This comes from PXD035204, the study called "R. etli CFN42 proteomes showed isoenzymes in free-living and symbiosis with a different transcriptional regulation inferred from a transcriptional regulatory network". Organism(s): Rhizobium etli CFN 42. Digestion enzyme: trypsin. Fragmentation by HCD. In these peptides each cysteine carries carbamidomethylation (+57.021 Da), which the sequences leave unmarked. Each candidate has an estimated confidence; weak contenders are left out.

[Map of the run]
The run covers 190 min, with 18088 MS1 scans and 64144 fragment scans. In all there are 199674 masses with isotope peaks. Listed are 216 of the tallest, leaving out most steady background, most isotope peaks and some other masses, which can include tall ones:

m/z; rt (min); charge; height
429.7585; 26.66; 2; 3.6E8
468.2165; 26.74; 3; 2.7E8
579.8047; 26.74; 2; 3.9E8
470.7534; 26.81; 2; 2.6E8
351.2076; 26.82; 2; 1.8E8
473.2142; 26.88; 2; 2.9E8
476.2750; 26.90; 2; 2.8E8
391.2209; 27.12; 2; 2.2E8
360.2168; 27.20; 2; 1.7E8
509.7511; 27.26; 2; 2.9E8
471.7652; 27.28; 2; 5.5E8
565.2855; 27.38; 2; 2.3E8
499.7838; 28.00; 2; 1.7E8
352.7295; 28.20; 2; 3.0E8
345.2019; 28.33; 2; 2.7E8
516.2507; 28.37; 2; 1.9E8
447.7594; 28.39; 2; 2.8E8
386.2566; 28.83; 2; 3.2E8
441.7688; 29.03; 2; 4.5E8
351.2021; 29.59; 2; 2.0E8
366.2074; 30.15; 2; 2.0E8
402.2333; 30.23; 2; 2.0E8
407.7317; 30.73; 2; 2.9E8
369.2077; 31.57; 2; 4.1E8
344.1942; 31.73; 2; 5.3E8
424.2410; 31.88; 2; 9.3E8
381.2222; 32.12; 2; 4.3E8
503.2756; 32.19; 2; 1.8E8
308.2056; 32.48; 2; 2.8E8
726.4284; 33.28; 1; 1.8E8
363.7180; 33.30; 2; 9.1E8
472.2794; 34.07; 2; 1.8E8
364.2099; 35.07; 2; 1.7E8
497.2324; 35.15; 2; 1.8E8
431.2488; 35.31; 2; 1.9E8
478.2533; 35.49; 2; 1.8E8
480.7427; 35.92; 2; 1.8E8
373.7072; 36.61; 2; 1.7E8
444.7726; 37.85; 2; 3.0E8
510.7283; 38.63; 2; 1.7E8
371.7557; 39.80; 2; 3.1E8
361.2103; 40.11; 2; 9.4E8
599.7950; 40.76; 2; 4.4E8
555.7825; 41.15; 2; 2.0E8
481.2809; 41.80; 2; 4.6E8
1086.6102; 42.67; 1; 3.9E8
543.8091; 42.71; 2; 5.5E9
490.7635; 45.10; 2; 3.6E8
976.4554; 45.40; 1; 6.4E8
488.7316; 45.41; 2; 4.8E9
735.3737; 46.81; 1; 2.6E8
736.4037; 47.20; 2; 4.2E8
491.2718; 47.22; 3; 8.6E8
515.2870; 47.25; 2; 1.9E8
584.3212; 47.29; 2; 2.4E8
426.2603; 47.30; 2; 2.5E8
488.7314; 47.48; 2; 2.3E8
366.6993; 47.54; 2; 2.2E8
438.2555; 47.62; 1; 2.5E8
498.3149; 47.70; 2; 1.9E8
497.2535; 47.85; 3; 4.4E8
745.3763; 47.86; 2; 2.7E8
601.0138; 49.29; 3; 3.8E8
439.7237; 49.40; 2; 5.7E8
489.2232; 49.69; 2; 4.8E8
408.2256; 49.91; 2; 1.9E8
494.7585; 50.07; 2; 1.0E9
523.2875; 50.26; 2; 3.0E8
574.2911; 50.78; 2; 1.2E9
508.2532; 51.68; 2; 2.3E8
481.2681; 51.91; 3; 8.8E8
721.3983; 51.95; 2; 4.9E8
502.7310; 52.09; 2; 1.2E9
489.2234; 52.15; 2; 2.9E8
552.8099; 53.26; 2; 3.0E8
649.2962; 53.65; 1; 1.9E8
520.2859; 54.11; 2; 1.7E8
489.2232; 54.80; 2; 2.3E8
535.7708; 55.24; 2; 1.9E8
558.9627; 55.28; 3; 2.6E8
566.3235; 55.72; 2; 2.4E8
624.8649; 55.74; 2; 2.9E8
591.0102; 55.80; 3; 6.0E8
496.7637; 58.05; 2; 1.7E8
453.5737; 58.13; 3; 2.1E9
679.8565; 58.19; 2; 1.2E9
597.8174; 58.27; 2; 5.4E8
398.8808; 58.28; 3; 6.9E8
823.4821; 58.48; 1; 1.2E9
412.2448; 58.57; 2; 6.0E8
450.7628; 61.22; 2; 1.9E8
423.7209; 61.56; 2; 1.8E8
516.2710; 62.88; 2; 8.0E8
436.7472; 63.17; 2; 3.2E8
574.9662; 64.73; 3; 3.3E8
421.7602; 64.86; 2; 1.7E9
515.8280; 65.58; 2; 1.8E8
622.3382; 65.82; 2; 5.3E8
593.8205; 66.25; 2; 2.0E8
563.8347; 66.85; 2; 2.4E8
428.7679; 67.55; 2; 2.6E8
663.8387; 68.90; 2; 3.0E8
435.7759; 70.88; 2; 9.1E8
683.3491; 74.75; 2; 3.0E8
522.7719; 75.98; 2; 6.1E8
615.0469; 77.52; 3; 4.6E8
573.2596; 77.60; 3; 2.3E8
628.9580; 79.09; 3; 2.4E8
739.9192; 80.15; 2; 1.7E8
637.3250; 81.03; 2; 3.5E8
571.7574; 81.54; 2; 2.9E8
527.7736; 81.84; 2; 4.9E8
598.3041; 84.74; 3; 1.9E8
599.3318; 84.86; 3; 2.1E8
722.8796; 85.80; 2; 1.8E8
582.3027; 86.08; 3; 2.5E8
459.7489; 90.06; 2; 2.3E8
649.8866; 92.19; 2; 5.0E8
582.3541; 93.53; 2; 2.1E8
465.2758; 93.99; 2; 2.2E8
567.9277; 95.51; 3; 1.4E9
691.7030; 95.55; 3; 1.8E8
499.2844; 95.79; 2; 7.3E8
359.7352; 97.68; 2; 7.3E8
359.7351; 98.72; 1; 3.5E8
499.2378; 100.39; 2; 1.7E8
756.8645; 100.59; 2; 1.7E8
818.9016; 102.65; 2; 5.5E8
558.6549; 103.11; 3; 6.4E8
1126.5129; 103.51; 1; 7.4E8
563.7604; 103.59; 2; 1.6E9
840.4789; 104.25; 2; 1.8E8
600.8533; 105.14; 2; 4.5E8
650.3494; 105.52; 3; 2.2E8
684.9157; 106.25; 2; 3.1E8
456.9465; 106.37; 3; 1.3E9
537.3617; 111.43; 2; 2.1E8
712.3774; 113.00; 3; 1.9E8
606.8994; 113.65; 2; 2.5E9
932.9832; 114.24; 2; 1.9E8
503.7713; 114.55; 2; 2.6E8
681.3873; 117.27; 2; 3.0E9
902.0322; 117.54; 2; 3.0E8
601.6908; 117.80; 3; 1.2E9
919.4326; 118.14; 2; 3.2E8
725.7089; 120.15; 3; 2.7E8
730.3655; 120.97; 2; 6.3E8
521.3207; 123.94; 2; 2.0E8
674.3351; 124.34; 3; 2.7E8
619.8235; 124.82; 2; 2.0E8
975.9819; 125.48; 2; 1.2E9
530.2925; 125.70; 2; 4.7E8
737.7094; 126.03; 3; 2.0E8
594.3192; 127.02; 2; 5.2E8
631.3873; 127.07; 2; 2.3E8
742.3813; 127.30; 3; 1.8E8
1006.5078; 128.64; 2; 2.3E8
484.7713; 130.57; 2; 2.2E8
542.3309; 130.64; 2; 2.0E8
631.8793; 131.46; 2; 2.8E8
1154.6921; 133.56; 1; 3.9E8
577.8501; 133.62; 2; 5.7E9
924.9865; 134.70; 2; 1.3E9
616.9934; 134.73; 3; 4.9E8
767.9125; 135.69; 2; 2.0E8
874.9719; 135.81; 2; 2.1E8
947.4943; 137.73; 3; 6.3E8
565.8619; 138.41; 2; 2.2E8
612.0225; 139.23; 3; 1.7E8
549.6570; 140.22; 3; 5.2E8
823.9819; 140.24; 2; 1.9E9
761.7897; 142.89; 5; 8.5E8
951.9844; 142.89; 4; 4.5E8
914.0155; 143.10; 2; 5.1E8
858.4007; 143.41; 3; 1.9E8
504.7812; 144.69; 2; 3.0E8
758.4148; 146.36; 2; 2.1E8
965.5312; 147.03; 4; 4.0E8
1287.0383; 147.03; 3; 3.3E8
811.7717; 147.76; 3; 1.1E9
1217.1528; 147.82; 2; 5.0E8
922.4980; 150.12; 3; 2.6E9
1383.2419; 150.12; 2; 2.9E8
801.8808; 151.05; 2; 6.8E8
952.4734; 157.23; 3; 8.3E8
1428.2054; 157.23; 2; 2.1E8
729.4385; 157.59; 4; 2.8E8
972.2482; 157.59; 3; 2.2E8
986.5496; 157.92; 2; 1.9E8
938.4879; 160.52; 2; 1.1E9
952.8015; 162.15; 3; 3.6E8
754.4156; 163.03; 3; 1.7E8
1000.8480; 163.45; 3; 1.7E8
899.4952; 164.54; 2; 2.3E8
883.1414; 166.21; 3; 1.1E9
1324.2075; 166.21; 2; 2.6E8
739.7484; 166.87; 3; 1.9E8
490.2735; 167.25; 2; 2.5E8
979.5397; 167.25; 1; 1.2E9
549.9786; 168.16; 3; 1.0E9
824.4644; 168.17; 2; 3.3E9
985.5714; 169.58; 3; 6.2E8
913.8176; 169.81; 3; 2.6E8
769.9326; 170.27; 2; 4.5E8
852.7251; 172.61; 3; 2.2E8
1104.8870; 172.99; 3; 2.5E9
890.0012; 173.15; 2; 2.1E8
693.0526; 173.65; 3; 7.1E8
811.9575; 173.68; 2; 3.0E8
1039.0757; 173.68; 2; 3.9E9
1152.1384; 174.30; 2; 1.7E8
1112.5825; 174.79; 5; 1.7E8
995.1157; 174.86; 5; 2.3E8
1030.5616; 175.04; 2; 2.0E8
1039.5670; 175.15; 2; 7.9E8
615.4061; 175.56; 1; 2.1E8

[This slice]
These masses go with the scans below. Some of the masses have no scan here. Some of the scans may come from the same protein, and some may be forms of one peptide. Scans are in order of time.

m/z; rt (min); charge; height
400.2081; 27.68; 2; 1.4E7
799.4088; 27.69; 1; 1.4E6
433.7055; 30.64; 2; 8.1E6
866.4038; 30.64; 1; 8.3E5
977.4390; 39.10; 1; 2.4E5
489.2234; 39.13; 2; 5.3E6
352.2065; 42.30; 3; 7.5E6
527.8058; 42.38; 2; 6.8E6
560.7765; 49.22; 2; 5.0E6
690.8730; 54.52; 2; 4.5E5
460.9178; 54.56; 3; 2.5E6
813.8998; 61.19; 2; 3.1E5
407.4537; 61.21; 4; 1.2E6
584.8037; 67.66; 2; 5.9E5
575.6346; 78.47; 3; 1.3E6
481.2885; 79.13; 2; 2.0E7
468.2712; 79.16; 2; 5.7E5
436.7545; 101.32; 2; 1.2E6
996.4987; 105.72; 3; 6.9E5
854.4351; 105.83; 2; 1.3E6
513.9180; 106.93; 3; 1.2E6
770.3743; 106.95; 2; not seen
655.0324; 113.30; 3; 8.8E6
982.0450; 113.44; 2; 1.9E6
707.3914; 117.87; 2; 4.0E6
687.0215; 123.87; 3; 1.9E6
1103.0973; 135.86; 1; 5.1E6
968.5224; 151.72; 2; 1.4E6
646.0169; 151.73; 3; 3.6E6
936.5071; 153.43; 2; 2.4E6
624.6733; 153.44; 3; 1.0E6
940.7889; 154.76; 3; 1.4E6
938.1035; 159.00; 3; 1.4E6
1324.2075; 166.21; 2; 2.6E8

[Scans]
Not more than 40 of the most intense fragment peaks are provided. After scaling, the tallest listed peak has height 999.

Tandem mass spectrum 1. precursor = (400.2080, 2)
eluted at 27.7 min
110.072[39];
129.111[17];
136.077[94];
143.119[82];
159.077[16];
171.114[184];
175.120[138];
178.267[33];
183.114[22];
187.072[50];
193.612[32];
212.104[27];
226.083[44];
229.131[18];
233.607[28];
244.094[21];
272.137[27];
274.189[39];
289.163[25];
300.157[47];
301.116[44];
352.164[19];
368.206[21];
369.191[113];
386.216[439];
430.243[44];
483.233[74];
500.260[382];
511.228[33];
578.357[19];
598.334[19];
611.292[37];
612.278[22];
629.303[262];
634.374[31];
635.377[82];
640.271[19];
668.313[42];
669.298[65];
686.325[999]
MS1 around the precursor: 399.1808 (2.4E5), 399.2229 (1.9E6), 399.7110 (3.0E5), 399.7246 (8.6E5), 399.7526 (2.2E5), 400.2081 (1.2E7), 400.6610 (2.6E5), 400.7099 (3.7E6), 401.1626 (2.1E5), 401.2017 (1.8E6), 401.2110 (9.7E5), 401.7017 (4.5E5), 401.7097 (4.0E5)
Sequence: LGENPNR
Match confidence: high, 99%
Fragment matches: 143.12: a2, 159.08: GE-CO internal, 171.11: b2, 175.12: y1, 187.07: GE internal, 212.10: NP internal, 226.08: EN-H2O internal, 244.09: EN internal, 272.14: y2-NH3, 289.16: y2, 300.16: b3, 301.12: GEN internal, 368.21: y3-H2O, 369.19: y3-NH3, 386.22: y3, 483.23: y4-NH3, 500.26: y4, 611.29: y5-H2O, 612.28: y5-NH3, 629.30: y5, 668.31: y6-H2O, 669.30: y6-NH3, 686.33: y6

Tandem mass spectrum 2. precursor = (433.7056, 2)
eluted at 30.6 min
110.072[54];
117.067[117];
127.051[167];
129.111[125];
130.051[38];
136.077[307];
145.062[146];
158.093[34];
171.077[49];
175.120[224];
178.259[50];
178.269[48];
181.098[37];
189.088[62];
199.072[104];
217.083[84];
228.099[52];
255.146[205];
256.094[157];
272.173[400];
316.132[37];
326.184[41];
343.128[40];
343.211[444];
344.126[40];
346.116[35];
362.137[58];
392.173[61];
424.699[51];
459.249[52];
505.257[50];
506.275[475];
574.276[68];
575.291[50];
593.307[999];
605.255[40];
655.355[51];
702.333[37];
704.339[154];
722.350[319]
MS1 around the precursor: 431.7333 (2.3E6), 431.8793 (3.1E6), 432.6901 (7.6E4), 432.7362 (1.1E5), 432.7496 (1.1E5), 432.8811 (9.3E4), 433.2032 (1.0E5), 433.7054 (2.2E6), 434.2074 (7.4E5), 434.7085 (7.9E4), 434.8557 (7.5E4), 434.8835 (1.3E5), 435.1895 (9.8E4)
Sequence: GSESYAPR
Match confidence: high, 99%
Fragment matches: 117.07: a2, 127.05: b2-H2O, 136.08: imm(Y), 145.06: b2, 158.09: y1-NH3, 175.12: y1, 189.09: SE-CO internal, 199.07: SE-H2O internal, 217.08: SE internal, 255.15: y2-NH3, 256.09: b3-H2O, 272.17: y2, 326.18: y3-NH3, 343.13: b4-H2O, 343.21: y3, 424.70: p-H2O²⁺, 506.28: y4, 575.29: y5-H2O, 593.31: y5, 704.34: y6-H2O, 722.35: y6

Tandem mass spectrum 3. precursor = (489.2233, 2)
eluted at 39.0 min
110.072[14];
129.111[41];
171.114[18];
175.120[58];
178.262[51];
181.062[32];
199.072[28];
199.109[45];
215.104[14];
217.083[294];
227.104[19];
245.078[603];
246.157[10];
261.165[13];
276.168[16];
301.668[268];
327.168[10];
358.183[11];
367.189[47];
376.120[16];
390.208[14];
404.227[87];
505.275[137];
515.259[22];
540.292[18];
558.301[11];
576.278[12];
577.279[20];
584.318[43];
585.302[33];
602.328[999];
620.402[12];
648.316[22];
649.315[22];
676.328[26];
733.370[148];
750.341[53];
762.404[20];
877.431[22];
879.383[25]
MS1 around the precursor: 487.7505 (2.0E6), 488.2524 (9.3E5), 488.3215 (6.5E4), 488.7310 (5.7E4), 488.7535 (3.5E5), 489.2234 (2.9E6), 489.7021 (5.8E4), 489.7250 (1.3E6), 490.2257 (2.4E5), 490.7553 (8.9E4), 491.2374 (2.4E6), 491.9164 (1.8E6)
Sequence: DEMPTGATR
Match confidence: high, 99%
Fragment matches: 171.11: PT-CO internal, 175.12: y1, 199.11: PT internal, 217.08: a2, 245.08: b2, 276.17: y2, 301.67: y6²⁺, 327.17: PTGA internal, 358.18: y7-H2O²⁺, 367.19: y7²⁺, 376.12: b3, 404.23: y4, 505.28: y5, 584.32: y6-H2O, 585.30: y6-NH3, 602.33: y6, 733.37: y7

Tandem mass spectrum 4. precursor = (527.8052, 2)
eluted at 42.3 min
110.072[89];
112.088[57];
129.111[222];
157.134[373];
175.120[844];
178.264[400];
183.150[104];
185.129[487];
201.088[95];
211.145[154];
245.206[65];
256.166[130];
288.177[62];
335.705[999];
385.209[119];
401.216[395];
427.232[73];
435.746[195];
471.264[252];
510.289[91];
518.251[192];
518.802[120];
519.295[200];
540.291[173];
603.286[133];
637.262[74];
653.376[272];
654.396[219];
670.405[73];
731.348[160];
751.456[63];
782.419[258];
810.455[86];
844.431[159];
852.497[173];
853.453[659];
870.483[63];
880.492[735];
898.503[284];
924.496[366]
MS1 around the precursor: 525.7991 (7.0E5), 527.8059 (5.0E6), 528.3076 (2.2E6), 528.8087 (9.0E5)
Sequence: LAAELRPER
Match confidence: high, 99%
Fragment matches: 112.09: imm(R-NH3), 157.13: a2, 175.12: y1, 185.13: b2, 201.09: AE internal, 256.17: b3, 335.71: y5²⁺, 385.21: b4, 401.22: y3, 427.23: y7-NH3²⁺, 435.75: y7²⁺, 471.26: y8²⁺, 518.80: p-H2O²⁺, 519.30: p-NH3²⁺, 540.29: y4-NH3, 653.38: y5-NH3, 654.40: b6, 670.41: y5, 751.46: b7, 782.42: y6-NH3, 852.50: a8, 853.45: y7-NH3, 870.48: y7, 880.49: b8, 924.50: y8-NH3

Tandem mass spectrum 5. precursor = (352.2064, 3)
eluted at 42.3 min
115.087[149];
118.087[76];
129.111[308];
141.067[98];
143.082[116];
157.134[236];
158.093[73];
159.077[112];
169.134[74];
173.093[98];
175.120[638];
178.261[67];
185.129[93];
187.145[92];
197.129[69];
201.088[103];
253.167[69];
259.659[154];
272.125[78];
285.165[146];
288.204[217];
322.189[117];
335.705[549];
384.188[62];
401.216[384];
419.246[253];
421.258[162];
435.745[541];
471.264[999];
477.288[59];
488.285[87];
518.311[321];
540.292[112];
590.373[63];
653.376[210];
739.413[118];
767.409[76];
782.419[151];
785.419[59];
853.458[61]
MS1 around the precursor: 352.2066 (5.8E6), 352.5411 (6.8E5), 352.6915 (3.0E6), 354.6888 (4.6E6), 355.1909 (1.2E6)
Same neutral mass as scan 4, at another charge and at about the same time. Recurring here: scan 4's b2, y1, y3, y5²⁺, y7²⁺ and y8²⁺.
Sequence: LAAELRPER
Match confidence: high, 99%
Fragment matches: 115.09: AA-CO internal, 143.08: AA internal, 157.13: a2, 158.09: y1-NH3, 173.09: AE-CO internal, 175.12: y1, 185.13: b2, 201.09: AE internal, 272.13: AAE internal, 335.71: y5²⁺, 384.19: y3-NH3, 401.22: y3, 435.75: y7²⁺, 471.26: y8²⁺, 540.29: y4-NH3, 653.38: y5-NH3, 782.42: y6-NH3, 853.46: y7-NH3

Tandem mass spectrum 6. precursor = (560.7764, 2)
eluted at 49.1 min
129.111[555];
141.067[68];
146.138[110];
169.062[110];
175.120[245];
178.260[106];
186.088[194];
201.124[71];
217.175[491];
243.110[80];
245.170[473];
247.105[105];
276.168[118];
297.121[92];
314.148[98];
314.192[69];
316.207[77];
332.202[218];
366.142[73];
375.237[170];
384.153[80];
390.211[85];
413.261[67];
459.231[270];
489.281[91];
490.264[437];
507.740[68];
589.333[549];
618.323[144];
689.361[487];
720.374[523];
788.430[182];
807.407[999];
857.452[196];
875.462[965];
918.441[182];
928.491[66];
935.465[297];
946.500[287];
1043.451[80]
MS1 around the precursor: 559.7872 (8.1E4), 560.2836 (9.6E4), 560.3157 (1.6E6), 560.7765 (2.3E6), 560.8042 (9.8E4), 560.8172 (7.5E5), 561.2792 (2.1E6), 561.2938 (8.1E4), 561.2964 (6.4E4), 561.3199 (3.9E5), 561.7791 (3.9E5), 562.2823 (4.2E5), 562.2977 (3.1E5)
Sequence: ANQSMVDVTR
Match confidence: high, 99%
Fragment matches: 169.06: b2-NH3, 175.12: y1, 186.09: b2, 201.12: VT internal, 243.11: NQ internal, 276.17: y2, 297.12: b3-NH3, 314.15: b3, 375.24: y3, 384.15: b4-NH3, 459.23: y8-H2O²⁺, 490.26: y4, 589.33: y5, 720.37: y6, 807.41: y7, 918.44: y8-NH3, 935.47: y8

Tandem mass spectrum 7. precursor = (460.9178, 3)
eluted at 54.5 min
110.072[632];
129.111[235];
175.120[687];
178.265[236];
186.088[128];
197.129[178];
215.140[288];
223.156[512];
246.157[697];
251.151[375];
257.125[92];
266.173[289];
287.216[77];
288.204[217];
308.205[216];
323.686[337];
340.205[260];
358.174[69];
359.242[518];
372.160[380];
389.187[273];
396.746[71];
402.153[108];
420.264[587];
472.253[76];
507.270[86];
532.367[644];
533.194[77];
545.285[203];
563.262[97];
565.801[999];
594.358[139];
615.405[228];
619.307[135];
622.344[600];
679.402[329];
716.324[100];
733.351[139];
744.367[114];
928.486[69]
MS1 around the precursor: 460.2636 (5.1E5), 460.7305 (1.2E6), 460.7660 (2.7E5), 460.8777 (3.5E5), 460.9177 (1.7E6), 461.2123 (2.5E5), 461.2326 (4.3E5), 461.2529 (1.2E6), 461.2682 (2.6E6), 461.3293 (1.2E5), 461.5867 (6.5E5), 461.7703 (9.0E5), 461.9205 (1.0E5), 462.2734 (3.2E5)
Sequence: HLGQALDDSLRR
Match confidence: high, 99%
Fragment matches: 110.07: imm(H), 175.12: y1, 186.09: GQ internal, 223.16: a2, 251.15: b2, 257.13: GQA internal, 266.17: y4²⁺, 323.69: y5²⁺, 472.25: DSLR internal, 507.27: b5, 565.80: y10²⁺, 622.34: y11²⁺, 744.37: y6-NH3, 928.49: y8-NH3

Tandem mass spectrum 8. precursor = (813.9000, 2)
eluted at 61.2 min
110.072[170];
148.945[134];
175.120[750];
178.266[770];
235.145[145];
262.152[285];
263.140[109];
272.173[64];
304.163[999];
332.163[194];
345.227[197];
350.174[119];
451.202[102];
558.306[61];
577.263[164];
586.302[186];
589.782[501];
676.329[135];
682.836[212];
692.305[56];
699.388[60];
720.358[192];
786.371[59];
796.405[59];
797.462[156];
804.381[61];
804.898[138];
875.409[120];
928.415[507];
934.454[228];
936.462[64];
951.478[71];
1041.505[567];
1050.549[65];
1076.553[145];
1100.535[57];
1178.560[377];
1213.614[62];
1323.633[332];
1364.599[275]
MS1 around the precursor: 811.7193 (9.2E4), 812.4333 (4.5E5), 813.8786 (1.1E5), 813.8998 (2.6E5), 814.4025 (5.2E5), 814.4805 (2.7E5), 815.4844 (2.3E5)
Sequence: VYSVHLDHVSADER
Match confidence: high, 99%
Fragment matches: 110.07: imm(H), 175.12: y1, 235.15: a2, 263.14: b2, 304.16: y2, 332.16: b3-H2O, 350.17: b3, 558.31: a5, 577.26: y5, 586.30: b5, 589.78: y10²⁺, 676.33: y6, 682.84: y12²⁺, 699.39: b6, 796.41: b7-H2O, 804.90: p-H2O²⁺, 928.42: y8, 951.48: b8, 1041.51: y9, 1050.55: b9, 1178.56: y10, 1323.63: b12

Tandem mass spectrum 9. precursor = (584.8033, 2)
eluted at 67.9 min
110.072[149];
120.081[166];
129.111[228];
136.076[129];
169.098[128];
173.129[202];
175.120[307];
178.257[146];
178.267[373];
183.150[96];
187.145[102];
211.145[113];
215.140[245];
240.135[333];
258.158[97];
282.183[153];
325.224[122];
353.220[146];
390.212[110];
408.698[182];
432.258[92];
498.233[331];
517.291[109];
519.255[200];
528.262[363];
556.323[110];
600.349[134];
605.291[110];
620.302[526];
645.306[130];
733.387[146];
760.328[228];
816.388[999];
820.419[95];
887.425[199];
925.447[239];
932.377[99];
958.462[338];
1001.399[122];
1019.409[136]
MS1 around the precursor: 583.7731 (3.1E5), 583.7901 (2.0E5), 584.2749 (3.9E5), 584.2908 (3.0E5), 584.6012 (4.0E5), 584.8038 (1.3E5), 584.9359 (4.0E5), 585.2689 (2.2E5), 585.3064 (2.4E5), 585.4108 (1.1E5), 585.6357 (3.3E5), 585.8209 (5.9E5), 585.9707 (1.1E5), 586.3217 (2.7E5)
Sequence: LPAAPGDDGISR
Match confidence: high, 99%
Fragment matches: 175.12: y1, 183.15: a2, 211.15: b2, 240.14: PAA internal, 282.18: b3, 325.22: a4, 353.22: b4, 408.70: y8²⁺, 432.26: y4, 519.26: y11-H2O²⁺, 528.26: y11²⁺, 816.39: y8, 887.43: y9, 958.46: y10
Likely also present: REPDFDDGSLTENTR (3+, m/z 584.60): 390.21: y3, 498.23: b4, 620.30: y5, 645.31: b5, 733.39: y6, 760.33: b6, 820.42: y7, 932.38: b8, 1019.41: b9

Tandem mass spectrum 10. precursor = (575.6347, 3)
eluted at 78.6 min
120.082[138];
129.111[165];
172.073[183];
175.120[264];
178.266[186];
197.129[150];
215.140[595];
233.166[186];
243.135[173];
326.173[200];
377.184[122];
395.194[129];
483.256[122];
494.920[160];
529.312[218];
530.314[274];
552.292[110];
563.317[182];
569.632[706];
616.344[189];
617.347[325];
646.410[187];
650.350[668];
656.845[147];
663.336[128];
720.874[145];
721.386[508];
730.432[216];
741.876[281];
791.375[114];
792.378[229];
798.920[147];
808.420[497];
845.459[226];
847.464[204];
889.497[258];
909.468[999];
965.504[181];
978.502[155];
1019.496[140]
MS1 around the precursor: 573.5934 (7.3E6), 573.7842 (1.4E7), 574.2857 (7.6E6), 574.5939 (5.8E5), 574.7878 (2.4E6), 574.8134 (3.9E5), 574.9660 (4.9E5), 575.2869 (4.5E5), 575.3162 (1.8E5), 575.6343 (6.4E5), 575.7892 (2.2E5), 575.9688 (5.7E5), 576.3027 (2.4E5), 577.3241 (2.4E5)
Sequence: QGVQRPPSADLNTWR
Match confidence: fairly high, 90%
Fragment matches: 175.12: y1, 552.29: b5-NH3, 569.63: p-H2O³⁺, 656.85: y11²⁺, 720.87: y12²⁺, 798.92: y14²⁺, 1019.50: b10-NH3

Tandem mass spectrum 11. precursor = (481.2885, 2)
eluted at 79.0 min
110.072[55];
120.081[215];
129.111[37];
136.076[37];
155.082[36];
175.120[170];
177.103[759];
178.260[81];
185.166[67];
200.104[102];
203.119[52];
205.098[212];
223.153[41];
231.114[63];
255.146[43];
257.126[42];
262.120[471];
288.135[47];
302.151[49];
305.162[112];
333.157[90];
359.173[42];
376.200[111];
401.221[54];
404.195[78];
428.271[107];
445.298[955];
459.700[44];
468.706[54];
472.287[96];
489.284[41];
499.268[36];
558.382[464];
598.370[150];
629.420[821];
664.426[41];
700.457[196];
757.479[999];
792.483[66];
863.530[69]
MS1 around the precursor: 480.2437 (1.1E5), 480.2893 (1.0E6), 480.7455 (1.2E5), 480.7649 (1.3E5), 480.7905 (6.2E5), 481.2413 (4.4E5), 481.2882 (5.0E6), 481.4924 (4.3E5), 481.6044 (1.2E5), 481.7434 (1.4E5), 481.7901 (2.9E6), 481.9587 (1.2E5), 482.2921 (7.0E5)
Sequence: GAGAFLLRR at M+1
Match confidence: very low, 30%
Other possibilities: PARHPARR at M+1 (very low, 10%)
The fragments do not clearly separate these candidates.
Fragment matches, assuming the first: 120.08: imm(F), 175.12: y1, 257.13: b4, 376.20: a5, 404.20: b5, 499.27: b6-H2O

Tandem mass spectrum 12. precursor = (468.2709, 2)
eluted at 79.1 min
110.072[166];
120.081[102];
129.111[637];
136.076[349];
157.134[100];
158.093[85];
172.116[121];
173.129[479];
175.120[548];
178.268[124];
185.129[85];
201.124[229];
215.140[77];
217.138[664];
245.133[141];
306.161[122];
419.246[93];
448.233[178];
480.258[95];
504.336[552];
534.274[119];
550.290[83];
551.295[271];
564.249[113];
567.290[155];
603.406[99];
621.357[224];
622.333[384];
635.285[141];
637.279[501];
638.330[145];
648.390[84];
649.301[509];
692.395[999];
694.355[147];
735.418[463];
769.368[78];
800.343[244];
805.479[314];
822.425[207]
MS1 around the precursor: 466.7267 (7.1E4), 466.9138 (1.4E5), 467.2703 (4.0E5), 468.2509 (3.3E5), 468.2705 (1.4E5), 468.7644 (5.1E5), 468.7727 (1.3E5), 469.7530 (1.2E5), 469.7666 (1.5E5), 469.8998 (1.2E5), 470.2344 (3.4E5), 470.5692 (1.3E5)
Sequence: SILAAAAYR
Match confidence: high, 99%
Fragment matches: 136.08: imm(Y), 158.09: y1-NH3, 173.13: a2, 175.12: y1, 201.12: b2, 480.26: y4, 534.27: y5-NH3, 551.30: y5, 622.33: y6, 735.42: y7

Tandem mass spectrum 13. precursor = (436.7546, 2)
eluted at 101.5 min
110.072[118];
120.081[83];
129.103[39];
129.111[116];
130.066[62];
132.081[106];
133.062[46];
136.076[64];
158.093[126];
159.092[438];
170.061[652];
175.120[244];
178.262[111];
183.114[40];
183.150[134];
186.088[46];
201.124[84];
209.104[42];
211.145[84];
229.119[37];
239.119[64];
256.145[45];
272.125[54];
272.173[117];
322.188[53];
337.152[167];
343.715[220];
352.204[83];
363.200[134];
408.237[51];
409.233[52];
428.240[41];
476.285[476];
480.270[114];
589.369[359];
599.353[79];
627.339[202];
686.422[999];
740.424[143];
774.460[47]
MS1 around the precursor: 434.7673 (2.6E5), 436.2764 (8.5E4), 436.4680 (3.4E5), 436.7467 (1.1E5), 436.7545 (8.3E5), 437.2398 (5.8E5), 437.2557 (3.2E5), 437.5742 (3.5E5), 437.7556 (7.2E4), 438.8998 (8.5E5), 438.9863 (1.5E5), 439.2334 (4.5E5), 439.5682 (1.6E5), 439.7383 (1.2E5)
Sequence: WPILSTR
Match confidence: high, 99%
Fragment matches: 158.09: y1-NH3, 159.09: imm(W), 175.12: y1, 183.11: LS-H2O internal, 183.15: PI-CO internal, 201.12: LS internal, 211.15: PI internal, 256.15: a2, 343.72: y6²⁺, 363.20: y3, 428.24: p-NH3²⁺, 476.29: y4, 589.37: y5, 686.42: y6

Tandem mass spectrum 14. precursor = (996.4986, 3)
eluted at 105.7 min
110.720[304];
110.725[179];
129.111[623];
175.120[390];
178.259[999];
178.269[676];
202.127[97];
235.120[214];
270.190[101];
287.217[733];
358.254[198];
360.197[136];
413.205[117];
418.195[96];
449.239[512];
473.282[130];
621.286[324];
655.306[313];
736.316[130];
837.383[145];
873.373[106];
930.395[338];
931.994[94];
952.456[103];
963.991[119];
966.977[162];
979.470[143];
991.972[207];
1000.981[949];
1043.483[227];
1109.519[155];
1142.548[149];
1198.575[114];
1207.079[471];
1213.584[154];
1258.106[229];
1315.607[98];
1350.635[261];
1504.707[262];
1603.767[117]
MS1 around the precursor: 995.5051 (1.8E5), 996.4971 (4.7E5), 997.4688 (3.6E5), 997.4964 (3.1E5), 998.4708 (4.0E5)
Sequence: none found

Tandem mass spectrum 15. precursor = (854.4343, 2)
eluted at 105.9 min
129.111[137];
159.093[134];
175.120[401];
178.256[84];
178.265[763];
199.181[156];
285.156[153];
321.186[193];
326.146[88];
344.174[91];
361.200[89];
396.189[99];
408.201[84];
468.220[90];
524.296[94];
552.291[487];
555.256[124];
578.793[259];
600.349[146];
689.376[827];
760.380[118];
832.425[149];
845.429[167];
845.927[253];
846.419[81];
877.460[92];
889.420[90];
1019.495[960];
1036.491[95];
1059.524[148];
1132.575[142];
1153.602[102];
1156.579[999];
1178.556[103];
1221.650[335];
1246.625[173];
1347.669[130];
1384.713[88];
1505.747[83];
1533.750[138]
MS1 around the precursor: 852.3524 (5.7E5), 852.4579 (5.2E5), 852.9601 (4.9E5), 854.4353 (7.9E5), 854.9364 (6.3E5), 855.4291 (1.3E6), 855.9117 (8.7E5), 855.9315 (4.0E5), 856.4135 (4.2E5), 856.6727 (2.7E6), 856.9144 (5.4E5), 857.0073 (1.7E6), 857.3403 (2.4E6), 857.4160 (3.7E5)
Sequence: [-17.0265]-QGVQRPPSADLNTWR
Match confidence: high, 99%
Fragment matches: 159.09: imm(W), 175.12: y1, 285.16: GVQ internal, 344.17: y2-NH3, 361.20: y2, 396.19: b4, 524.30: a5, 552.29: b5, 578.79: y10²⁺, 689.38: y5, 845.43: p-H2O²⁺, 845.93: p-NH3²⁺, 1019.50: b10, 1059.52: y9, 1132.58: b11, 1156.58: y10, 1246.63: b12, 1347.67: b13, 1505.75: a14, 1533.75: b14

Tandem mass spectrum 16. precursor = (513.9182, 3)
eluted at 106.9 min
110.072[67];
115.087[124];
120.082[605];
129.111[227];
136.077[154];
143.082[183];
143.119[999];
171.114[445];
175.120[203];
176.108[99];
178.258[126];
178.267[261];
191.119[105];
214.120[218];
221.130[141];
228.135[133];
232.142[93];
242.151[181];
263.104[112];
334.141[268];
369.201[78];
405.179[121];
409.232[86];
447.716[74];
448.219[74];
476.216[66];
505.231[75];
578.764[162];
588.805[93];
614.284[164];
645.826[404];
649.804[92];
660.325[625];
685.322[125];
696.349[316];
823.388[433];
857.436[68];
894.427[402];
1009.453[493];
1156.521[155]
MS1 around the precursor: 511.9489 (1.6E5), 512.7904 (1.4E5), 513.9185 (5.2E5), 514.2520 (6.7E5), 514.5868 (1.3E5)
Sequence: AVAAAFDAYFGSHGR
Match confidence: high, 99%
Fragment matches: 110.07: imm(H), 115.09: AA-CO internal, 120.08: imm(F), 136.08: imm(Y), 143.08: AA internal, 143.12: a2, 171.11: b2, 175.12: y1, 214.12: AAA internal, 232.14: y2, 242.15: b3, 263.10: FD internal, 334.14: AFD internal, 369.20: y3, 405.18: AAFD internal, 447.72: y8²⁺, 448.22: y8²⁺+i, 505.23: y9²⁺, 578.76: y10²⁺, 614.28: y11²⁺, 649.80: y12²⁺, 660.33: y6, 685.32: y13²⁺, 823.39: y7, 894.43: y8, 1009.45: y9, 1156.52: y10

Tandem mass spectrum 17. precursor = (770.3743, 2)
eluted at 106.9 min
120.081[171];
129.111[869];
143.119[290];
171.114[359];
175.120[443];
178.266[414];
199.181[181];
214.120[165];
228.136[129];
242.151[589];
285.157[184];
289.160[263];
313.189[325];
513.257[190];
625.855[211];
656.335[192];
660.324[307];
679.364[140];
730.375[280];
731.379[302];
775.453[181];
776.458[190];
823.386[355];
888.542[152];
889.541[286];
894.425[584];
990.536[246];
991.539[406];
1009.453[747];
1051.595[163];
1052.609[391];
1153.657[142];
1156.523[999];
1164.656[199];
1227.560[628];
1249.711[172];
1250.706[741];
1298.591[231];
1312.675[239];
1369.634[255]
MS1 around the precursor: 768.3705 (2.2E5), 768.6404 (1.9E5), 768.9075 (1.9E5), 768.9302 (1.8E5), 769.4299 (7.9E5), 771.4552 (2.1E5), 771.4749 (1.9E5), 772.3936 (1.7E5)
The same neutral mass as scan 16, in a different charge state and at about the same time. Recurring here: scan 16's b2, b3, y1, y6, y7, y8, y9 and y10.
Sequence: AVAAAFDAYFGSHGR
Match confidence: high, 99%
Fragment matches: 120.08: imm(F), 143.12: a2, 171.11: b2, 175.12: y1, 214.12: AAA internal, 242.15: b3, 313.19: b4, 513.26: y5, 660.32: y6, 823.39: y7, 894.43: y8, 1009.45: y9, 1156.52: y10, 1227.56: y11, 1298.59: y12, 1369.63: y13

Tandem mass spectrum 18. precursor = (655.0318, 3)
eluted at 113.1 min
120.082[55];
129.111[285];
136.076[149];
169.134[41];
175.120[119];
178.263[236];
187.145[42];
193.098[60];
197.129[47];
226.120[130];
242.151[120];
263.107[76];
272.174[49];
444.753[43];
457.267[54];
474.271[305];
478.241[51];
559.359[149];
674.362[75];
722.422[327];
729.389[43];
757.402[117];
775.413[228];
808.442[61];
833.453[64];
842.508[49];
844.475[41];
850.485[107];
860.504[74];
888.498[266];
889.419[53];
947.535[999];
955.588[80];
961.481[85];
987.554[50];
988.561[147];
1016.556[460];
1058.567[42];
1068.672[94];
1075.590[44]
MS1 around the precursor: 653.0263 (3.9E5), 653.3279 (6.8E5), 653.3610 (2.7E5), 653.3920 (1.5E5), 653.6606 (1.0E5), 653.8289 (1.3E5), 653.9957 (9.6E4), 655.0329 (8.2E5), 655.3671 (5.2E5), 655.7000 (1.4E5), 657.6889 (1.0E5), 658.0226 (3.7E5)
Sequence: GYTRPVTLQPQYSLLAR
Match confidence: high, 99%
Fragment matches: 136.08: imm(Y), 169.13: PV-CO internal, 175.12: y1, 193.10: a2, 197.13: PV internal, 226.12: QP internal, 242.15: LQ internal, 444.75: b8²⁺, 474.27: y8²⁺, 478.24: b4, 559.36: y5, 674.36: b6, 722.42: y6, 757.40: b7-H2O, 775.41: b7, 833.45: y7-NH3, 850.49: y7, 860.50: a8, 888.50: b8, 947.54: y8, 988.56: a9, 1016.56: b9, 1058.57: y9-NH3, 1075.59: y9

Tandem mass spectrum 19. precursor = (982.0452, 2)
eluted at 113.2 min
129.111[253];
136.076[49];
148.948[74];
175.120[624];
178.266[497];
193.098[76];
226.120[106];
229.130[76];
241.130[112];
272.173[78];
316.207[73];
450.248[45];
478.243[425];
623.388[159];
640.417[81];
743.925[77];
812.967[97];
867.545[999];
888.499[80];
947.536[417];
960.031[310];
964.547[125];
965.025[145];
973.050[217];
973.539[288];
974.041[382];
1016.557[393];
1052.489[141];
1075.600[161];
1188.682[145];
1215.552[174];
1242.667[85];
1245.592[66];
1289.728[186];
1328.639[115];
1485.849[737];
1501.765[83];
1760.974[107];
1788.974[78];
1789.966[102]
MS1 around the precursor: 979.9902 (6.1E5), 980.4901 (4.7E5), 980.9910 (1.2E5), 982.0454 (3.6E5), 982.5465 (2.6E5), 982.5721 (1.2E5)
Same neutral mass as scan 18, in a different charge state and at about the same time. Shared peaks include scan 18's b4, b8, b9, y1, y8 and y9.
Sequence: GYTRPVTLQPQYSLLAR
Match confidence: fairly high, 90%
Fragment matches: 136.08: imm(Y), 175.12: y1, 193.10: a2, 226.12: QP internal, 229.13: y2-NH3, 450.25: a4, 478.24: b4, 812.97: y14-NH3²⁺, 888.50: b8, 947.54: y8, 973.05: p-H2O²⁺, 973.54: p-NH3²⁺, 974.04: p-NH3²⁺+i, 1016.56: b9, 1075.60: y9, 1188.68: y10, 1289.73: y11, 1485.85: y13, 1760.97: a16, 1788.97: b16, 1789.97: b16+i

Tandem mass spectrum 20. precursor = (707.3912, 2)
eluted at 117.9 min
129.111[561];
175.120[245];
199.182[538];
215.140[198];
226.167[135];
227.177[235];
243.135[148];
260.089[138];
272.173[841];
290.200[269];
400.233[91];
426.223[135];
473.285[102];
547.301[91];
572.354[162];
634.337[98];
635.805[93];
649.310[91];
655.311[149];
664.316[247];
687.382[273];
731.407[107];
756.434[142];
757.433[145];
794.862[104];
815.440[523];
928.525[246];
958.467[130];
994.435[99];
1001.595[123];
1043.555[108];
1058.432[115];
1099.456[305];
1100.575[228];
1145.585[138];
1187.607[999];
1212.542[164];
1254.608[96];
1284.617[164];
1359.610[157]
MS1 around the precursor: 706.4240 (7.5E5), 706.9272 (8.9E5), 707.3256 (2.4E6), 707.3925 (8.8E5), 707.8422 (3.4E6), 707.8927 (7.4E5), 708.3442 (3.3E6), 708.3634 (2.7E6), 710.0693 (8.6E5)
Sequence: LLSGDIQDVNALR
Match confidence: high, 99%
Fragment matches: 175.12: y1, 199.18: a2, 227.18: b2, 260.09: SGD internal, 473.29: y4, 572.35: y5, 687.38: y6, 815.44: y7, 928.53: y8, 1043.56: y9, 1100.58: y10, 1187.61: y11

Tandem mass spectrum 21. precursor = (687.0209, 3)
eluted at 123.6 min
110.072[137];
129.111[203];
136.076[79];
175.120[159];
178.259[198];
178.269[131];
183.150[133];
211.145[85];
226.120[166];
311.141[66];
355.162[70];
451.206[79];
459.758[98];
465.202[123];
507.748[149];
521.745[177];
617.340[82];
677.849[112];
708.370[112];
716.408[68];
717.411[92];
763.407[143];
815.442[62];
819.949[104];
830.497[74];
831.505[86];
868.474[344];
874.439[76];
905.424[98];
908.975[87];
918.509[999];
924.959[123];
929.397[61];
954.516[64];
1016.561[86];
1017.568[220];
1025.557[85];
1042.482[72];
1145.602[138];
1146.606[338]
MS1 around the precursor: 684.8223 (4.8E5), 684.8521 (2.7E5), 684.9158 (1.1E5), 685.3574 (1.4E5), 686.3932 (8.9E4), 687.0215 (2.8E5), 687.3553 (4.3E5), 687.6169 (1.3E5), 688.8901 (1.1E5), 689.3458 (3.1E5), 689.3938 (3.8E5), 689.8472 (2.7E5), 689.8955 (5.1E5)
Sequence: LPTGYMQNHVPLGLYAER
Match confidence: fairly high, 90%
Fragment matches: 110.07: imm(H), 136.08: imm(Y), 175.12: y1, 183.15: a2, 211.15: b2, 459.76: y8²⁺, 521.75: b9²⁺, 708.37: y6, 874.44: y15²⁺, 905.42: b8, 918.51: y8, 924.96: y16²⁺, 1017.57: y9, 1042.48: b9

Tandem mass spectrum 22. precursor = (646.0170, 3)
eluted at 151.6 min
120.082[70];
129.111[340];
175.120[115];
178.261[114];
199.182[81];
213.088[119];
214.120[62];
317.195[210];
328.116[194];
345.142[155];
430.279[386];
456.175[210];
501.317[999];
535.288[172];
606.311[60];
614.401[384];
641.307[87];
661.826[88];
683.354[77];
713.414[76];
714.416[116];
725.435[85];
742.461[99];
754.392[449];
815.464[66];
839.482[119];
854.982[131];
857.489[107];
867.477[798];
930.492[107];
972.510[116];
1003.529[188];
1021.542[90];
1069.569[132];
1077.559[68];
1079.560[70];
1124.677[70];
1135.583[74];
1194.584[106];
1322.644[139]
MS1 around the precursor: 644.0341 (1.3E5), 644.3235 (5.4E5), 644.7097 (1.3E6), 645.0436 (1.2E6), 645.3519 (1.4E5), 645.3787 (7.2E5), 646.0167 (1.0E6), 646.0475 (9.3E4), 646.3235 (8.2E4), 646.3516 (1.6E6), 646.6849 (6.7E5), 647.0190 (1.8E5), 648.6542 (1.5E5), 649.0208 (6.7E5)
Sequence: IGLDHFALPDDQLAIAAR
Match confidence: high, 99%
Fragment matches: 120.08: imm(F), 175.12: y1, 213.09: PD internal, 317.20: y3, 328.12: PDD internal, 430.28: y4, 456.18: PDDQ internal, 501.32: y5, 535.29: y10²⁺, 614.40: y6, 661.83: b12²⁺, 683.35: b6, 725.44: y7-NH3, 742.46: y7, 754.39: b7, 839.48: y8-H2O, 857.49: y8, 867.48: b8, 972.51: y9, 1069.57: y10, 1079.56: b10, 1194.58: b11, 1322.64: b12

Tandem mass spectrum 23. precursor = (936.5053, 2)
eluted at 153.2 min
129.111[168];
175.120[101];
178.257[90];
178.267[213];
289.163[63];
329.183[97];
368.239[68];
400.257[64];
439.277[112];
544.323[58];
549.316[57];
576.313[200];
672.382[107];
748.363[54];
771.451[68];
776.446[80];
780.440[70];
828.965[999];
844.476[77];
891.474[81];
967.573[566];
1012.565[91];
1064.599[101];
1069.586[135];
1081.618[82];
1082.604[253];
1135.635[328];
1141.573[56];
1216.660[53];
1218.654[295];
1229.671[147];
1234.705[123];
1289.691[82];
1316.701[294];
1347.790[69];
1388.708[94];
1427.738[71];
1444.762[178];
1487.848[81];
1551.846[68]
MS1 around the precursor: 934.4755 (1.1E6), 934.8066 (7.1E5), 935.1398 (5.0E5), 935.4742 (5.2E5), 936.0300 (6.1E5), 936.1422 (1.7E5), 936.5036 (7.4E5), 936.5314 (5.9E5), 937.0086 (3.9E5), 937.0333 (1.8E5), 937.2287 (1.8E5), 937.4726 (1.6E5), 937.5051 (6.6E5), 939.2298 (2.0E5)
Sequence: ASLGVQSFDPVVQAAINR
Match confidence: high, 99%
Fragment matches: 175.12: y1, 289.16: y2, 329.18: b4, 544.32: y5, 672.38: y6, 771.45: y7, 967.57: y9, 1064.60: y10-H2O, 1082.60: y10, 1229.67: y11, 1316.70: y12, 1427.74: y13-NH3, 1444.76: y13

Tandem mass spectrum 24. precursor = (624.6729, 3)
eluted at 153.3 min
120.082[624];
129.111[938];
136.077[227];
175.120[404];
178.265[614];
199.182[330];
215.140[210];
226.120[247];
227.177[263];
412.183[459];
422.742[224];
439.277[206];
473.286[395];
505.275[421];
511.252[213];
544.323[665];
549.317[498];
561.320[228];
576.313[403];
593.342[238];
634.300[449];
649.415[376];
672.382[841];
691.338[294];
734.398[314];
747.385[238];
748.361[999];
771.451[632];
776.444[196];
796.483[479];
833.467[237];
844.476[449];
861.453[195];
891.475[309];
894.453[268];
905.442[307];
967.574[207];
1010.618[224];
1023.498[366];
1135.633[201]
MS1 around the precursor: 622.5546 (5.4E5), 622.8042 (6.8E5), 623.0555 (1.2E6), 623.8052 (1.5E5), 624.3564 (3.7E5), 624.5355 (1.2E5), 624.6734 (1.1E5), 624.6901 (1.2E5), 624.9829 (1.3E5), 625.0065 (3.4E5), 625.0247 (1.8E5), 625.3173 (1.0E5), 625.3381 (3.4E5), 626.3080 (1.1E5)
The same neutral mass as scan 23, in a different charge state and at about the same time. Shared peaks include scan 23's y1, y5, y6, y7 and y9.
Sequence: ASLGVQSFDPVVQAAINR
Match confidence: fairly high, 90%
Fragment matches: 120.08: imm(F), 175.12: y1, 473.29: y4, 544.32: y5, 672.38: y6, 771.45: y7, 905.44: b9, 967.57: y9

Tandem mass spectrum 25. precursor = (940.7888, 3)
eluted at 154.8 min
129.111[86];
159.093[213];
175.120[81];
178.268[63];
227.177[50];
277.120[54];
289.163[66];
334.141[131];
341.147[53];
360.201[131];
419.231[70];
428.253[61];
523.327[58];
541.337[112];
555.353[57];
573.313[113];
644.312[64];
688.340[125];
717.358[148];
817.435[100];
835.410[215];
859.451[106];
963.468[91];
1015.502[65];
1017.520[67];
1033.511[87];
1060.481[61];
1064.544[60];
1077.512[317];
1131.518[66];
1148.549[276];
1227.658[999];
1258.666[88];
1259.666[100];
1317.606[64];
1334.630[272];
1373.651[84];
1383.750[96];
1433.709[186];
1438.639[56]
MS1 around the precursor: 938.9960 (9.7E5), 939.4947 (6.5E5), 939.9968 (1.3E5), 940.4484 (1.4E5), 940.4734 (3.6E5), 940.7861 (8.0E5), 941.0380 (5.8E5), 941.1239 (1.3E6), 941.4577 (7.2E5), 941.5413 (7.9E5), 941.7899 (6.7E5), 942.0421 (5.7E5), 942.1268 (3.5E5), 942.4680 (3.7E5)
Sequence: AYEAISDDGDIIVADDAAISMAASHAAR at M+1
Match confidence: low, 45%
Fragment matches: 175.12: y1, 835.41: y17²⁺

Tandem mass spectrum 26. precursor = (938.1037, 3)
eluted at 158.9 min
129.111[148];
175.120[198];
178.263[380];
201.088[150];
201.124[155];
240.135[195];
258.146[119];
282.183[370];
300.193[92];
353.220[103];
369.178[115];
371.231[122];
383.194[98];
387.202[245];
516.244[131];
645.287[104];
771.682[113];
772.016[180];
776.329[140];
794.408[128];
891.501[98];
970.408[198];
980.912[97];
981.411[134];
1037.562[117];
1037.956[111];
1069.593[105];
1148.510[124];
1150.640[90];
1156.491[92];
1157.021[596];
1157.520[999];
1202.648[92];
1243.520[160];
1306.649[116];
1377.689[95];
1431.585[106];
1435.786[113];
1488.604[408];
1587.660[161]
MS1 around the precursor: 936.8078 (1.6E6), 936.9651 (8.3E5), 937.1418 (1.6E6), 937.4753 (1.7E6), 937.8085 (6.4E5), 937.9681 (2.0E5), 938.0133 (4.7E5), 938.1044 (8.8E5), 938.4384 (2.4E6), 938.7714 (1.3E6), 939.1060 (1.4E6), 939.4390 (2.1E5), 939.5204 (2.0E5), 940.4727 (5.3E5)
Sequence: LSVAEPAALNQMVGGMSWGHMEEPDR
Match confidence: high, 99%
Fragment matches: 175.12: y1, 201.09: AE internal, 201.12: b2, 240.14: PAA internal, 258.15: SVA internal, 282.18: b3-H2O, 300.19: b3, 353.22: b4-H2O, 369.18: AEPA internal, 371.23: b4, 387.20: y3, 516.24: y4, 645.29: y5, 776.33: y6, 970.41: y8, 980.91: y17²⁺, 981.41: y17²⁺+i, 1148.51: y21-NH3²⁺, 1156.49: y9, 1157.02: y21²⁺, 1157.52: y21²⁺+i, 1243.52: y10, 1431.59: y12, 1488.60: y13

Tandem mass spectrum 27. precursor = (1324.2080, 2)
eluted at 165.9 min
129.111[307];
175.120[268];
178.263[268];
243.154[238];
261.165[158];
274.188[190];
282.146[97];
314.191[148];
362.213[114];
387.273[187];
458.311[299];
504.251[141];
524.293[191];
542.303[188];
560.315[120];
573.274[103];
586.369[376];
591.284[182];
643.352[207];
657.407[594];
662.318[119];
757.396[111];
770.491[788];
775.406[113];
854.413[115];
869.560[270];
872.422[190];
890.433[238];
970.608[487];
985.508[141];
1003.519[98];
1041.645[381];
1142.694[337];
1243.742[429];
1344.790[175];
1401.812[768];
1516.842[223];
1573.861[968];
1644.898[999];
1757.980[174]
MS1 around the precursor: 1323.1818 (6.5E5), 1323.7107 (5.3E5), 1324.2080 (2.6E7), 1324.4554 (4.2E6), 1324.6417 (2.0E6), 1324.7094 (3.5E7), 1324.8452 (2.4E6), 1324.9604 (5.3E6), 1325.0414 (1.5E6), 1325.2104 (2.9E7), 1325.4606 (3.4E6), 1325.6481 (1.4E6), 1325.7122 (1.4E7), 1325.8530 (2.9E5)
Sequence: not identified

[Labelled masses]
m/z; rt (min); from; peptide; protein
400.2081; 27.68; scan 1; LGENPNR; Probable oxidoreductase protein (Q2K142)
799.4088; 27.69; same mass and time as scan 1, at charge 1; LGENPNR; Probable oxidoreductase protein (Q2K142)
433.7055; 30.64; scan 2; GSESYAPR; Probable oxidoreductase protein (Q2K142)
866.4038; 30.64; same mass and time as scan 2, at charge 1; GSESYAPR; Probable oxidoreductase protein (Q2K142)
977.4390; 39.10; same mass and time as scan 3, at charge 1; DEMPTGATR; Probable oxidoreductase protein (Q2K142)
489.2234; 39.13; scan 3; DEMPTGATR; Probable oxidoreductase protein (Q2K142)
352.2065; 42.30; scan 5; LAAELRPER; hemNf
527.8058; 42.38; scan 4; LAAELRPER; hemNf
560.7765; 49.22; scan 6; ANQSMVDVTR; Probable polysaccharide export system protein (Q2K9X3)
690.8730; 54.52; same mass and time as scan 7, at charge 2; HLGQALDDSLRR; Probable oxidoreductase protein (Q2K142)
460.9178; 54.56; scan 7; HLGQALDDSLRR; Probable oxidoreductase protein (Q2K142)
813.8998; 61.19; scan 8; VYSVHLDHVSADER; Endonuclease/exonuclease/phosphatase protein (Q2K2X7)
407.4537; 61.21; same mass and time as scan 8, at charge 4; VYSVHLDHVSADER; Endonuclease/exonuclease/phosphatase protein (Q2K2X7)
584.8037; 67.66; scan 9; LPAAPGDDGISR; Probable conjugal transfer protein (Q2K8T1)
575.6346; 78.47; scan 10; QGVQRPPSADLNTWR; Hypothetical conserved protein (Q2K8Q4)
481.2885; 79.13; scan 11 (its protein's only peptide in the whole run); GAGAFLLRR at M+1 (only a guess); Inositol monophosphatase protein (Q2K7U7), if the peptide is right (rests on one peptide)
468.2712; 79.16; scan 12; SILAAAAYR; Probable conjugal transfer protein (Q2K8T1)
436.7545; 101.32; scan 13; WPILSTR; Endonuclease/exonuclease/phosphatase protein (Q2K2X7)
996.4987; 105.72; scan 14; not assigned; -
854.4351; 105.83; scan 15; [-17.0265]-QGVQRPPSADLNTWR; Hypothetical conserved protein (Q2K8Q4)
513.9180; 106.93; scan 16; AVAAAFDAYFGSHGR; hemNf
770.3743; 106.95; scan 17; AVAAAFDAYFGSHGR; hemNf
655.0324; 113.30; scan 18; GYTRPVTLQPQYSLLAR; Probable oxidoreductase protein (Q2K142)
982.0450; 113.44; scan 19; GYTRPVTLQPQYSLLAR; Probable oxidoreductase protein (Q2K142)
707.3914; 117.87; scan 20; LLSGDIQDVNALR; Hypothetical conserved protein (Q2K8Q4)
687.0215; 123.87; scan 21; LPTGYMQNHVPLGLYAER; hemNf
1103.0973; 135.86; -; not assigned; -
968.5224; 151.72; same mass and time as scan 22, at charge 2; IGLDHFALPDDQLAIAAR; hemNf
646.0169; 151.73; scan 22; IGLDHFALPDDQLAIAAR; hemNf
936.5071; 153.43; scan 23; ASLGVQSFDPVVQAAINR; hemNf
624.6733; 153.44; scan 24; ASLGVQSFDPVVQAAINR; hemNf
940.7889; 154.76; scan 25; AYEAISDDGDIIVADDAAISMAASHAAR at M+1 (only a guess); Hypothetical conserved protein (Q2K8Q4), if the peptide is right
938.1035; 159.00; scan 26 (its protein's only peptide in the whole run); LSVAEPAALNQMVGGMSWGHMEEPDR; Inositol monophosphatase protein (Q2K7U7) (rests on one peptide)
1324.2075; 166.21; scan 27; not assigned; -

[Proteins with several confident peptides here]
- Scans 1, 2, 3, 7, 18 and 19: 5 peptides of Probable oxidoreductase protein (RHE_PE00404, Q2K142). These scans cover residues 99-110, 170-186 and 221-244 of its 343 residues.
- Scans 4, 5, 16, 17, 21, 22, 23 and 24: 5 peptides of Coproporphyrinogen-III oxidase (hemNf, Q2JYC8). These scans cover residues 163-180, 224-232, 281-298, 328-345 and 430-444 of its 450 residues.
- Scans 8 and 13: 2 peptides of Endonuclease/exonuclease/phosphatase protein (RHE_CH04066, Q2K2X7). These scans cover residues 49-55 and 88-101 of its 239 residues.
- Scans 9 and 12: 2 peptides of Probable conjugal transfer protein (RHE_CH01970, Q2K8T1). These scans cover residues 18-26 and 339-350 of its 357 residues.
- Scans 10, 15 and 20: 2 peptides of Hypothetical conserved protein (RHE_CH01997, Q2K8Q4). These scans cover residues 160-172 and 191-205 of its 562 residues. Scan 25 may belong here too.